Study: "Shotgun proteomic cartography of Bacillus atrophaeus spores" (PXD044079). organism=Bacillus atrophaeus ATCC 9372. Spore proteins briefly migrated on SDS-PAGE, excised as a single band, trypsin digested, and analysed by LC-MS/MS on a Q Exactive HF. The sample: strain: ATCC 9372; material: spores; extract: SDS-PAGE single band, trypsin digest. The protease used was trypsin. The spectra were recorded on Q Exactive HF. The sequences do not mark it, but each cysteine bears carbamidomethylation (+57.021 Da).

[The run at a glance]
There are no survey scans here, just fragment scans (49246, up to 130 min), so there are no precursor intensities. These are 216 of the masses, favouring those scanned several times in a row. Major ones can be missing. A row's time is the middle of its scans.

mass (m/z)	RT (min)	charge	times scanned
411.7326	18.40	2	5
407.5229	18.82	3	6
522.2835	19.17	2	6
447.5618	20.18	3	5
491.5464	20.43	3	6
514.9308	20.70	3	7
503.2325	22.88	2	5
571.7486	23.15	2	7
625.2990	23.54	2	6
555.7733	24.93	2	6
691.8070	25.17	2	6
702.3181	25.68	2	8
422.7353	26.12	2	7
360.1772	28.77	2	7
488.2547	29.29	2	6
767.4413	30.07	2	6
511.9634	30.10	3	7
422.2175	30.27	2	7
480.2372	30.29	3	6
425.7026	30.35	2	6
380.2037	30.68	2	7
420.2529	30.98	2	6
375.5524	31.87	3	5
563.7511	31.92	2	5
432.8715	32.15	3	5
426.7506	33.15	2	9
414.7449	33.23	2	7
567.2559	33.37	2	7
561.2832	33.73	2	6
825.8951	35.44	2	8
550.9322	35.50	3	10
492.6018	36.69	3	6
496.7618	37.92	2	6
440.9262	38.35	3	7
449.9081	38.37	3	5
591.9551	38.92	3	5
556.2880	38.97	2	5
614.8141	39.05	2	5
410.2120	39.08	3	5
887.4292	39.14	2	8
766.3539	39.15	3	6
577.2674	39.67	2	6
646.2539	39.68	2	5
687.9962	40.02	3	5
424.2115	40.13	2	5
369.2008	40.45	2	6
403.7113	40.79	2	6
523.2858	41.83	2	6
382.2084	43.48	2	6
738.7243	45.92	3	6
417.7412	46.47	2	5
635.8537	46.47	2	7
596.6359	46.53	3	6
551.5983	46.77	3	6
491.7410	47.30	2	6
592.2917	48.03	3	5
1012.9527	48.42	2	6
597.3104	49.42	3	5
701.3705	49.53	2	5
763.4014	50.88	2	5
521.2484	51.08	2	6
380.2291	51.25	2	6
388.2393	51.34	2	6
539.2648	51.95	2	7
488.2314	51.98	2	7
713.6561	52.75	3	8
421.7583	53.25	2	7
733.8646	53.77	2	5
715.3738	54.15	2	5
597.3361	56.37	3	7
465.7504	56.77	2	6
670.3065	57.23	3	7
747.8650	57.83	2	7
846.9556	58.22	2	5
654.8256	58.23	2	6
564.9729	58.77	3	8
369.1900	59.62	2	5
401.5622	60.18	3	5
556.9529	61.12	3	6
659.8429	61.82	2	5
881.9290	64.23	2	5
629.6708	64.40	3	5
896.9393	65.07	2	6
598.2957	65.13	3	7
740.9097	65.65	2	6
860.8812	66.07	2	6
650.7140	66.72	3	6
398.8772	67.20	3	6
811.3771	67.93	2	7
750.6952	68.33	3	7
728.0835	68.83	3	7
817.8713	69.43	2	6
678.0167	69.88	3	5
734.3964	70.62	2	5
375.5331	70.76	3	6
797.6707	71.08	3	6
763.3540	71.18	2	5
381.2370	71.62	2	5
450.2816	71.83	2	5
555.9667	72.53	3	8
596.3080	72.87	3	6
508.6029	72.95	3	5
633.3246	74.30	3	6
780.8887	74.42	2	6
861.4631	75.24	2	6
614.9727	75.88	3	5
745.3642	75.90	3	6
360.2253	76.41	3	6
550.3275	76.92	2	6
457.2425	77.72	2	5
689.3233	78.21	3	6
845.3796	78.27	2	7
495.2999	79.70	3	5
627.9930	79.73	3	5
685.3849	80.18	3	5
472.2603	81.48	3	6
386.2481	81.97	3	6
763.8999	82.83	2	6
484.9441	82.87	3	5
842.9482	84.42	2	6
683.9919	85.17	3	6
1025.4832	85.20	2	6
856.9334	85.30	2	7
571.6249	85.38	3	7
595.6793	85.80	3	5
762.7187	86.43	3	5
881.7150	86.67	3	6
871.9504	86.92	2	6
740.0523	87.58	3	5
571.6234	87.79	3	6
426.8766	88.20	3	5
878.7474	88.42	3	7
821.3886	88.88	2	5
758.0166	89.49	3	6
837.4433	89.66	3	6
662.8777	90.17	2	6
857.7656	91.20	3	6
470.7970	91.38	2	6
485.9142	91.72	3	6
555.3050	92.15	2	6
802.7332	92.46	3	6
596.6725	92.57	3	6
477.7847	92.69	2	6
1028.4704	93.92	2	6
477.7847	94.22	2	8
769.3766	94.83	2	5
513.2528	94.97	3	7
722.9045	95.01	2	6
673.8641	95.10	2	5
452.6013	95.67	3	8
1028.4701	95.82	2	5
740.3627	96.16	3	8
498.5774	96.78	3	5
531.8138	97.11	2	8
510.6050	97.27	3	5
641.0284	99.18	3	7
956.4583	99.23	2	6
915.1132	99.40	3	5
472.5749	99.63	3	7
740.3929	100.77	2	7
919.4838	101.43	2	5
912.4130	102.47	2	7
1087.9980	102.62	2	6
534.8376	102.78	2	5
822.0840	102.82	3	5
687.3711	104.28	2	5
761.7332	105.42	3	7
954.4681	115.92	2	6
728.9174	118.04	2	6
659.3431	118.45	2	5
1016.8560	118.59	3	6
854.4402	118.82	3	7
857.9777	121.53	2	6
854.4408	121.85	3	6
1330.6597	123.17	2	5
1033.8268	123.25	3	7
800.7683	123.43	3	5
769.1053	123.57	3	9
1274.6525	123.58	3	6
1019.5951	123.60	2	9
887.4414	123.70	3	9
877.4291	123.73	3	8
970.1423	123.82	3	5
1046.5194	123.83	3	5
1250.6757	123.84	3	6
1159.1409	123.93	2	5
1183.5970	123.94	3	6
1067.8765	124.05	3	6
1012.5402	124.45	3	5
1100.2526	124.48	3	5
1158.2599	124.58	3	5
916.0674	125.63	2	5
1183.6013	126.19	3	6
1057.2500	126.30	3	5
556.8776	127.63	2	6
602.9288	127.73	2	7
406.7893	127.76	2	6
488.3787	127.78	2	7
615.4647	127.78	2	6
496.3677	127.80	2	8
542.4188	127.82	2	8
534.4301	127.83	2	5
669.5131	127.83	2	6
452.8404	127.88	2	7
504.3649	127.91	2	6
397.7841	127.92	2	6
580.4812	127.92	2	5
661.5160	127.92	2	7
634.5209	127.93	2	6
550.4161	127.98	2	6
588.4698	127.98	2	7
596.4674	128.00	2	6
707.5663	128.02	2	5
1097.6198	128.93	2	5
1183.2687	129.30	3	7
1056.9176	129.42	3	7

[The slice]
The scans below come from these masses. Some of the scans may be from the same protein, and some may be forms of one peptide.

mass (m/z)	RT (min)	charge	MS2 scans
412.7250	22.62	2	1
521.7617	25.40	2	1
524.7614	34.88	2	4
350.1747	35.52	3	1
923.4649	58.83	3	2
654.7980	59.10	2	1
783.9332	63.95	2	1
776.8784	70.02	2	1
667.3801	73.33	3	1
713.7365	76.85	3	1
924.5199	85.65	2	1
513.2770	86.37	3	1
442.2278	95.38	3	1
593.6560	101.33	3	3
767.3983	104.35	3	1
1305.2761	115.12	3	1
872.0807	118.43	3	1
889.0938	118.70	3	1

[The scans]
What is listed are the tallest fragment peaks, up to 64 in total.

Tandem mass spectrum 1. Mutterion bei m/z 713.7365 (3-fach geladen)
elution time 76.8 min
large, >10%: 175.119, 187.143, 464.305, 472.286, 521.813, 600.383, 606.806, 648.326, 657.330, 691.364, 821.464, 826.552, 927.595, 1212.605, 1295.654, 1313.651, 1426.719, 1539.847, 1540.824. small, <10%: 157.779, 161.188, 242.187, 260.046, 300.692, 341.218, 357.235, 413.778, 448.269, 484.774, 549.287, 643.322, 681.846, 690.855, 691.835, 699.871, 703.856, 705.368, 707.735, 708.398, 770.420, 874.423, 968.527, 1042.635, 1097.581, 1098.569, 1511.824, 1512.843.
Peaks accounted for:
175.119 y1
472.286 y4
600.383 y5
300.692 y5++
357.235 y6++
826.552 y7
413.778 y7++
927.595 y8
464.305 y8++
1042.635 y9
521.813 y9++
448.269 b3
821.464 b6
968.527 b7
484.774 b7++
1097.581 b8
549.287 b8++
1212.605 b9
606.806 b9++
1313.651 b10
657.330 b10++
1426.719 b11
1539.847 b12
770.420 b12++
691.364 b5-NH3
1295.654 b10-H2O
648.326 b10-H2O++
705.368 b11-NH3++
1511.824 a12
707.735 precursor-H2O+++
242.187 internal IK
Leading candidate: YKRPYLFEDTIIKPISR
Certainty: 99%
From: Glycosyltransferase (BATR1942_14760, A0ABM5M178)

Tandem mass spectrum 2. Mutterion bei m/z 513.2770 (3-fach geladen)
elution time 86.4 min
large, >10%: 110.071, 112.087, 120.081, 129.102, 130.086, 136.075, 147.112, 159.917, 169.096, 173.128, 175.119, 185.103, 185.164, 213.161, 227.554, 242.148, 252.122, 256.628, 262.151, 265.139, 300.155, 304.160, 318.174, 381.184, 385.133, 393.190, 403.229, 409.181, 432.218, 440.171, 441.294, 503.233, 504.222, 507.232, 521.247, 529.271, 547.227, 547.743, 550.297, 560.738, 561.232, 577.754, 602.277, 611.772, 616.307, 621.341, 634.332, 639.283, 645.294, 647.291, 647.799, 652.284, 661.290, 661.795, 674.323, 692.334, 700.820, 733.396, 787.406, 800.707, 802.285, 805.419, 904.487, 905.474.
Peaks accounted for:
175.119 y1
262.151 y2
393.190 y3
521.247 y4
634.332 y5
733.396 y6
409.181 b4
692.334 b7
805.419 b8
904.487 b9
503.233 y4-H2O
504.222 y4-NH3
252.122 y4-H2O++
674.323 b7-H2O
787.406 b8-H2O
129.102 a2
381.184 a4
185.164 internal LV-CO
213.161 internal LV
242.148 internal LQ
110.071 imm. H
112.087 imm. R-NH3
Leading candidate: GVDHPVSLVLQMSR
Certainty: 99%
From: Branched-chain amino acid transporter (BATR1942_02330, A0ABM5LUT8)

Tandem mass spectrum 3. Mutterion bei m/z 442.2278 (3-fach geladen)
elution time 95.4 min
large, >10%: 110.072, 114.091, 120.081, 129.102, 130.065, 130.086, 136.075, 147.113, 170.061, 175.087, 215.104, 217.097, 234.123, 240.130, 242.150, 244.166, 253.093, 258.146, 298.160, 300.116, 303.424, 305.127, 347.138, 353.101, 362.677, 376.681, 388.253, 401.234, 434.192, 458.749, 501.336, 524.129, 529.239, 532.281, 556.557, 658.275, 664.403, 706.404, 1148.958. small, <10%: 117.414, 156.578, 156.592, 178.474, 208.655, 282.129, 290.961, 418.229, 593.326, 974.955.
Peaks accounted for:
147.113 y1
388.253 y3
501.336 y4
664.403 y5
401.234 y6++
458.749 y7++
532.281 y8++
129.102 y1-H2O
130.086 y1-NH3
258.146 y2-NH3
234.123 a2
242.150 internal LQ
253.093 internal DH
529.239 internal DHYL
110.072 imm. H
120.081 imm. F
136.075 imm. Y
Leading candidate: NFFDHYLLQK
Certainty: 99%
From: Choline esterase (BATR1942_07105, A0ABM5LX36)

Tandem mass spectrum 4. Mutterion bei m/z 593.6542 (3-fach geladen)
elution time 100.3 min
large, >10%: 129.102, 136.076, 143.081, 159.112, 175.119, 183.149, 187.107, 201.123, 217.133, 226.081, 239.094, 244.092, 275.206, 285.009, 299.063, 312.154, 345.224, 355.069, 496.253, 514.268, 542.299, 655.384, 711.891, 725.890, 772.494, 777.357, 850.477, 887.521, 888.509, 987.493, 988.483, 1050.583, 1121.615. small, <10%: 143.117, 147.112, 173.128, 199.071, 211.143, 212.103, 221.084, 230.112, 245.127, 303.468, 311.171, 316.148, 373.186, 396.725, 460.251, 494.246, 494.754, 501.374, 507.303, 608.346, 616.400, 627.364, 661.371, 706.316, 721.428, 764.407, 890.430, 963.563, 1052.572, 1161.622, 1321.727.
Peaks accounted for:
147.112 y1
275.206 y2
501.374 y4
616.400 y5
772.494 y7
887.521 y8
1050.583 y9
1121.615 y10
1321.727 y12
661.371 y12++
725.890 y13++
143.081 b2
230.112 b3
129.102 y1-H2O
212.103 b3-H2O
311.171 b4-H2O
316.148 internal SVE
136.076 imm. Y
Leading candidate: AASVESLAYDGVDLIKK
Certainty: 99%
From: Choline esterase (BATR1942_07105, A0ABM5LX36)

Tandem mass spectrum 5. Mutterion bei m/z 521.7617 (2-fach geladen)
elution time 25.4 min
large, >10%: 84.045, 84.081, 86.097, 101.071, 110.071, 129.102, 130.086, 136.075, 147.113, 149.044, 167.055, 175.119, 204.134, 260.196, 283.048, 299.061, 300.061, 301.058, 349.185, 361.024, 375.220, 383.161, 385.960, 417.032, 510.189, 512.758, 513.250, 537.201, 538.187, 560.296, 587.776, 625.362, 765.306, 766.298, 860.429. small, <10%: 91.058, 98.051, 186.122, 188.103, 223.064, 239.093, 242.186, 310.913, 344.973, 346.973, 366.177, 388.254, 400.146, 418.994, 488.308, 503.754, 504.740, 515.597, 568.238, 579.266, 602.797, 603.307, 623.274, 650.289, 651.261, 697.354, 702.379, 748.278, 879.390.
Peaks accounted for:
147.113 y1
260.196 y2
375.220 y3
488.308 y4
625.362 y5
129.102 y1-H2O
130.086 y1-NH3
242.186 y2-H2O
400.146 b4-H2O
537.201 b5-H2O
538.187 b5-NH3
650.289 b6-H2O
765.306 b7-H2O
766.298 b7-NH3
383.161 b7-H2O++
879.390 b8-NH3
101.071 a1
188.103 a2
512.758 precursor-H2O++
513.250 precursor-NH3++
366.177 internal DHI
84.045 imm. Q-NH3
84.081 imm. K-NH3
86.097 imm. L/I
110.071 imm. H
Leading candidate: QSSDHIDLK
Certainty: 99%
From: Glycosyltransferase (BATR1942_14760, A0ABM5M178)

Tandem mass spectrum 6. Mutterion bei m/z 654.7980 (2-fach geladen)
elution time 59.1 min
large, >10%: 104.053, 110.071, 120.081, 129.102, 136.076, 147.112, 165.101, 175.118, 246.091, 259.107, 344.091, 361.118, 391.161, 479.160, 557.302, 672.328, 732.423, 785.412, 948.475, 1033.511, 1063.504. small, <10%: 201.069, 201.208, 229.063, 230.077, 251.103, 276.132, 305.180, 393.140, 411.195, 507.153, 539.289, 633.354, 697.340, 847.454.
Peaks accounted for:
147.112 y1
557.302 y5
672.328 y6
785.412 y7
948.475 y8
1063.504 y9
246.091 b2
361.118 b3
129.102 y1-H2O
229.063 b2-NH3
344.091 b3-NH3
507.153 b4-NH3
230.077 internal ND
393.140 internal NDY
411.195 internal PQNA
104.053 imm. M
136.076 imm. Y
Leading candidate: MNDYLDPQNAK
Certainty: 99%
From: Spore coat protein F (BATR1942_01970, A0ABM5LU33)
Probably co-isolated: FQDADVAASVSAK, charge 2, m/z 654.83; its peaks: b2 276.132, y3 305.180, b3 391.161, y7 633.354, y8 732.423, y9 847.454, y11 1033.511

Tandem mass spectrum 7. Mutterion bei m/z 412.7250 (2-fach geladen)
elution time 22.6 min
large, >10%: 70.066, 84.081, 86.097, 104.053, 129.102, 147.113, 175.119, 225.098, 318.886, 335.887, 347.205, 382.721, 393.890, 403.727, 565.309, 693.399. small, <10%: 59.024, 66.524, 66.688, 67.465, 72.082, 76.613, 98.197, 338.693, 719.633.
Peaks accounted for:
175.119 y1
565.309 y5
693.399 y6
347.205 y6++
338.693 y6-NH3++
403.727 precursor-H2O++
72.082 imm. V
84.081 imm. K-NH3
104.053 imm. M
Leading candidate: MKGSVFR
Certainty: 90%
From: Branched-chain amino acid transporter (BATR1942_02330, A0ABM5LUT8)

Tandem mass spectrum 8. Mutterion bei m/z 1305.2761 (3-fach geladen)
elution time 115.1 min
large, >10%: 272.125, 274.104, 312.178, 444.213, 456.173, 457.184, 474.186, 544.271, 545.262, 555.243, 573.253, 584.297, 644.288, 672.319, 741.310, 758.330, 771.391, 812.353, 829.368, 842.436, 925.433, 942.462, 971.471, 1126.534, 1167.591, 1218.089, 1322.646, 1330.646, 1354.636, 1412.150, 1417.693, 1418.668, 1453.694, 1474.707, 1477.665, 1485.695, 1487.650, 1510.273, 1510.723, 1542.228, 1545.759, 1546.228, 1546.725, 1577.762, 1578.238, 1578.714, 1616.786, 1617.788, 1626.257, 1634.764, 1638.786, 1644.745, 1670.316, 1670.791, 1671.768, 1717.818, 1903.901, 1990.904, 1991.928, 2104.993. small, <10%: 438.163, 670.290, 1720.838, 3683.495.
Peaks accounted for: -
Leading candidate: no peptide assigned

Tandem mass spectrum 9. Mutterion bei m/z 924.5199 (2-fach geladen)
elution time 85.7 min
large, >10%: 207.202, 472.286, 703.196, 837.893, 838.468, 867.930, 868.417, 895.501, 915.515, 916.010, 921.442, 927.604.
Against scan 1, this peptide measures about 291.16 Da lighter. Shared peaks include that scan's y4 and y8. Moved by the same mass: that scan's b9 to 921.442 (b7 here).
Peaks accounted for:
472.286 y4
927.604 y8
921.442 b7
915.515 precursor-H2O++
916.010 precursor-NH3++
Leading candidate: RPYLFEDTIIKPISR
Certainty: 60%
From: Glycosyltransferase (BATR1942_14760, A0ABM5M178), if the peptide is right

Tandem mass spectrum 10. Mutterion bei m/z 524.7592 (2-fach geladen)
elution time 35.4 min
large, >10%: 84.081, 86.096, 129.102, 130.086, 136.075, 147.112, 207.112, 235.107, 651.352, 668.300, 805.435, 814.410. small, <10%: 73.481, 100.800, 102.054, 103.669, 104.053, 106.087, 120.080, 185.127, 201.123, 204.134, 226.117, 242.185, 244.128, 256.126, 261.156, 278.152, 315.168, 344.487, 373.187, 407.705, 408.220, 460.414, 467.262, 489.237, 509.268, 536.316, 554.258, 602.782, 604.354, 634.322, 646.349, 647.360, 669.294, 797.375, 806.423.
Peaks accounted for:
147.112 y1
261.156 y2
408.220 y3
536.316 y4
651.352 y5
814.410 y6
407.705 y6++
489.237 y7++
235.107 b2
129.102 y1-H2O
130.086 y1-NH3
244.128 y2-NH3
634.322 y5-NH3
797.375 y6-NH3
207.112 a2
554.258 internal YDKF
84.081 imm. K-NH3
120.080 imm. F
136.075 imm. Y
Leading candidate: AYYDKFNK
Certainty: 99%
From: Glycosyltransferase (BATR1942_14760, A0ABM5M178)

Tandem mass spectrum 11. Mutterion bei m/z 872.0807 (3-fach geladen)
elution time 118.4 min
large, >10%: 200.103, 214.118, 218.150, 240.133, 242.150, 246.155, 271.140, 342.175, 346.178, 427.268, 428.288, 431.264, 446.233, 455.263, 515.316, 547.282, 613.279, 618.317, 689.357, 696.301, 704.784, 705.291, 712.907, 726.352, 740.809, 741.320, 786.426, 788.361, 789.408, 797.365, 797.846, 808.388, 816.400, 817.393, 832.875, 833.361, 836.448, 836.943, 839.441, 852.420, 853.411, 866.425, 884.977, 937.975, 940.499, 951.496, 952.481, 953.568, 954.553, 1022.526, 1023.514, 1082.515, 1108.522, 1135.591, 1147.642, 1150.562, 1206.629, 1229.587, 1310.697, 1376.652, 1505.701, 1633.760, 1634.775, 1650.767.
Peaks accounted for: -
Leading candidate: unidentified

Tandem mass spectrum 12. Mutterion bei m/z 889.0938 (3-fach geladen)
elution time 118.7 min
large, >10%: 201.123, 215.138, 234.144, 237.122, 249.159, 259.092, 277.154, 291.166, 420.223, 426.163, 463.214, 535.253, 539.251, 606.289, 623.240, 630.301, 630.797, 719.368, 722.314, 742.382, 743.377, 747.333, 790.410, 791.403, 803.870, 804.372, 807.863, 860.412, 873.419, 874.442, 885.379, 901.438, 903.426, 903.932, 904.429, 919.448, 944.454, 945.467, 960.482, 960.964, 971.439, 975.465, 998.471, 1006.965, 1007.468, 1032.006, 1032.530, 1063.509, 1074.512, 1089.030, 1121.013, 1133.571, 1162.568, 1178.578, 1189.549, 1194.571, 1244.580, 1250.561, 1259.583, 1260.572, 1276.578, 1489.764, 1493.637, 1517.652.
Peaks accounted for:
234.144 y2
420.223 y3
535.253 y4
606.289 y5
719.368 y6
790.410 y7
919.448 y8
1032.530 y9
1133.571 y10
971.439 y16++
1006.965 y17++
1063.509 y18++
1121.013 y19++
1194.571 y20++
277.154 b2
539.251 b4
873.419 b14++
1259.583 b21++
901.438 y8-H2O
998.471 y17-NH3++
1089.030 y19-CH4SO++
807.863 b13-H2O++
1250.561 b21-H2O++
249.159 a2
215.138 internal TL
426.163 internal YFD
1007.468 y17++ isotope
Leading candidate: IYFDLAM(+15.99)NRDFETLEALADWSK isolated at M+1
Certainty: 99%
From: Glycosyltransferase (BATR1942_14760, A0ABM5M178)

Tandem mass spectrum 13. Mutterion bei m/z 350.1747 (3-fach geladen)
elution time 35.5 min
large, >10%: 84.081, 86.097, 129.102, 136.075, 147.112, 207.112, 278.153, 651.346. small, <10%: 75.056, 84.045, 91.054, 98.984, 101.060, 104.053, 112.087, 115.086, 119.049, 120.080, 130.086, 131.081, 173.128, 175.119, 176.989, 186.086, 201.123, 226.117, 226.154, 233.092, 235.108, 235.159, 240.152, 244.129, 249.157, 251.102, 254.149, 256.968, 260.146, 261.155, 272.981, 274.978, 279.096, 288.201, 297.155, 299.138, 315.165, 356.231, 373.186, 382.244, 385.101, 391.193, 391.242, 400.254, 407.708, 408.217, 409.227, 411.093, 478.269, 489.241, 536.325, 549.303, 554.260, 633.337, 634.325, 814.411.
Same neutral mass as scan 10, at another charge and at about the same time. The peaks in common include that scan's y1, y2, y3, y4, y5, y6, y6++ and y7++.
Peaks accounted for:
147.112 y1
261.155 y2
131.081 y2++
408.217 y3
536.325 y4
651.346 y5
814.411 y6
407.708 y6++
489.241 y7++
235.108 b2
129.102 y1-H2O
130.086 y1-NH3
244.129 y2-NH3
391.193 y3-NH3
260.146 y4-NH3++
633.337 y5-H2O
634.325 y5-NH3
207.112 a2
251.102 internal YD-CO
279.096 internal YD
554.260 internal YDKF
84.081 imm. K-NH3
120.080 imm. F
136.075 imm. Y
Leading candidate: AYYDKFNK
Certainty: 99%
From: Glycosyltransferase (BATR1942_14760, A0ABM5M178)

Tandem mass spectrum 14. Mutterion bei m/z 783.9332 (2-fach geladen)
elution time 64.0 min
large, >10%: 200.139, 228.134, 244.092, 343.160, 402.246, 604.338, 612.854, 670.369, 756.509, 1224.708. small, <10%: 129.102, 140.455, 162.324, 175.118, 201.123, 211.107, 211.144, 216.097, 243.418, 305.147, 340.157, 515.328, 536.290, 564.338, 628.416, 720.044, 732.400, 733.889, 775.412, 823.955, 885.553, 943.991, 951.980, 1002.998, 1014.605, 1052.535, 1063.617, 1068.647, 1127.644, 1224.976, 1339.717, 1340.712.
Peaks accounted for:
175.118 y1
402.246 y3
515.328 y4
628.416 y5
756.509 y6
885.553 y7
1127.644 y9
564.338 y9++
1224.708 y10
612.854 y10++
1339.717 y11
670.369 y11++
228.134 b2
343.160 b3
1052.535 b9
604.338 y10-NH3++
211.107 b2-NH3
200.139 a2
775.412 precursor-NH3++
1340.712 y11 isotope
Leading candidate: NLDPNQEKLIINR
Certainty: 99%
From: Glycosyltransferase (BATR1942_14760, A0ABM5M178)

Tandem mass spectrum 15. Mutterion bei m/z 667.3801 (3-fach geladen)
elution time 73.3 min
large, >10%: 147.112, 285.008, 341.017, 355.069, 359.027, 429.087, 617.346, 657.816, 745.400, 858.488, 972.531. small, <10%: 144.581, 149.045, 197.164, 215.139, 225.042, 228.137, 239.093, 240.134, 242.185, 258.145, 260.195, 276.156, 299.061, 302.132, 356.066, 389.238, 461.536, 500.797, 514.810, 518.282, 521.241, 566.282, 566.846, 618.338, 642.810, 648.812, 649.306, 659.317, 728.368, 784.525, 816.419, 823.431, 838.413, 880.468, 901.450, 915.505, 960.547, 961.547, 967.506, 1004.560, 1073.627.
Peaks accounted for:
147.112 y1
276.156 y2
389.238 y3
518.282 y4
617.346 y5
745.400 y6
858.488 y7
972.531 y8
823.431 y14++
242.185 b2
915.505 b8
258.145 y2-H2O
728.368 y6-NH3
Leading candidate: KLISKDTELNLQVEIEK
Certainty: 99%
From: Glycosyltransferase (BATR1942_14760, A0ABM5M178)

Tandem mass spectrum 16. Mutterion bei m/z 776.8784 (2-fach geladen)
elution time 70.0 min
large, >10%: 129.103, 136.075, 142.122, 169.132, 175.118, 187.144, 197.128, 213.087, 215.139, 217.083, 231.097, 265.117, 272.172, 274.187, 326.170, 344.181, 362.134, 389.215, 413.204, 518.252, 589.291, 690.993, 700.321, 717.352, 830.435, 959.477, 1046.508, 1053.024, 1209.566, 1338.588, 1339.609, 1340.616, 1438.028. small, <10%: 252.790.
Peaks accounted for:
175.118 y1
274.187 y2
389.215 y3
518.252 y4
589.291 y5
717.352 y6
830.435 y7
959.477 y8
1046.508 y9
1209.566 y10
215.139 b2
344.181 b3
700.321 y6-NH3
197.128 b2-H2O
326.170 b3-H2O
187.144 a2
213.087 internal TE-H2O
217.083 internal SE
231.097 internal TE
136.075 imm. Y
Leading candidate: LTEYSELQAEDVR
Certainty: 99%
From: Choline esterase (BATR1942_07105, A0ABM5LX36)

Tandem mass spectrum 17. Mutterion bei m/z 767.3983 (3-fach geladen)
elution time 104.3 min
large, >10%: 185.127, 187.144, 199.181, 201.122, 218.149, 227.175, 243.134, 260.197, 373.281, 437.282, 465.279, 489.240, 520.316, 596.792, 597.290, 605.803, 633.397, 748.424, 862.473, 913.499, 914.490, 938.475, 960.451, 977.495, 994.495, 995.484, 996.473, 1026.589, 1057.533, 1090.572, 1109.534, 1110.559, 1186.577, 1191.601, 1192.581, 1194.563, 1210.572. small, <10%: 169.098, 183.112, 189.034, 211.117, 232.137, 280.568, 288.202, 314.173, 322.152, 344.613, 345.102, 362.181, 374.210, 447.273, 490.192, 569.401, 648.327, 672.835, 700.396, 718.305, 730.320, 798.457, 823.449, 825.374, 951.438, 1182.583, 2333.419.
Peaks accounted for: -
Leading candidate: no peptide assigned
Several fragments fit a peptide of similar m/z: IITHPNFNGNTLDNDIM(+15.99)LIK, charge 3, m/z 767.07; its peaks: b2 227.175, y2 260.197, y3 373.281, b4 465.279, y4 520.316, y5 633.397, y6 748.424, b7 823.449, y7 862.473, y8 977.495

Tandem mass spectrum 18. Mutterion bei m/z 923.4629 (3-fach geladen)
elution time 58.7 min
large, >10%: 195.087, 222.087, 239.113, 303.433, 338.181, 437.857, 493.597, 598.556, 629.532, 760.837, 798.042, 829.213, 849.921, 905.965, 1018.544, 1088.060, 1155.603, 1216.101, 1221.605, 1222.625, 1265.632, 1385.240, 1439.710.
Peaks accounted for:
1018.544 y9
1155.603 y10
905.965 y16++
1216.101 y21++
1265.632 y22++
239.113 b2
338.181 b3
Leading candidate: THVEQSYLIEEGVQHNKDNSVTIK
Certainty: 60%
From: Glycosyltransferase (BATR1942_14760, A0ABM5M178), if the peptide is right

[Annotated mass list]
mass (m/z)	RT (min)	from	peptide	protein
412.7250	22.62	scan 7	MKGSVFR	Branched-chain amino acid transporter (A0ABM5LUT8)
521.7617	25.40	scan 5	QSSDHIDLK	Glycosyltransferase (A0ABM5M178)
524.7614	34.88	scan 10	AYYDKFNK	Glycosyltransferase (A0ABM5M178)
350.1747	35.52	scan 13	AYYDKFNK	Glycosyltransferase (A0ABM5M178)
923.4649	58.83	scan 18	THVEQSYLIEEGVQHNKDNSVTIK (uncertain)	Glycosyltransferase (A0ABM5M178), if the peptide is right
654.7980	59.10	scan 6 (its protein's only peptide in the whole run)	MNDYLDPQNAK	Spore coat protein F (A0ABM5LU33) (rests on one peptide)
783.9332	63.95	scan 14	NLDPNQEKLIINR	Glycosyltransferase (A0ABM5M178)
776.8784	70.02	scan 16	LTEYSELQAEDVR	Choline esterase (A0ABM5LX36)
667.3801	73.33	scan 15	KLISKDTELNLQVEIEK	Glycosyltransferase (A0ABM5M178)
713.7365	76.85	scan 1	YKRPYLFEDTIIKPISR	Glycosyltransferase (A0ABM5M178)
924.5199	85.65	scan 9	RPYLFEDTIIKPISR (uncertain)	Glycosyltransferase (A0ABM5M178), if the peptide is right
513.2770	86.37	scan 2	GVDHPVSLVLQMSR	Branched-chain amino acid transporter (A0ABM5LUT8)
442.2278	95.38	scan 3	NFFDHYLLQK	Choline esterase (A0ABM5LX36)
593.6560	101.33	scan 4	AASVESLAYDGVDLIKK	Choline esterase (A0ABM5LX36)
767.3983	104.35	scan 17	no label	-
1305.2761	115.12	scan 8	no label	-
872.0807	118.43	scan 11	no label	-
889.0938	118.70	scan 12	IYFDLAM(+15.99)NRDFETLEALADWSK isolated at M+1	Glycosyltransferase (A0ABM5M178)

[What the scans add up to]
- Scans 1, 5, 10, 12, 13, 14 and 15: 6 peptides of Glycosyltransferase (BATR1942_14760, A0ABM5M178). These scans cover residues 273-285, 309-316, 324-362, 403-411 and 480-496 of its 520 residues. Scans 9 and 18 may belong here too.
- Scans 2 and 7: 2 peptides of Branched-chain amino acid transporter (BATR1942_02330, A0ABM5LUT8). These scans cover residues 1-7 and 288-301 of its 467 residues.
- Scans 3, 4 and 16: 3 peptides of Choline esterase (BATR1942_07105, A0ABM5LX36). These scans cover residues 200-212 and 351-377 of its 381 residues.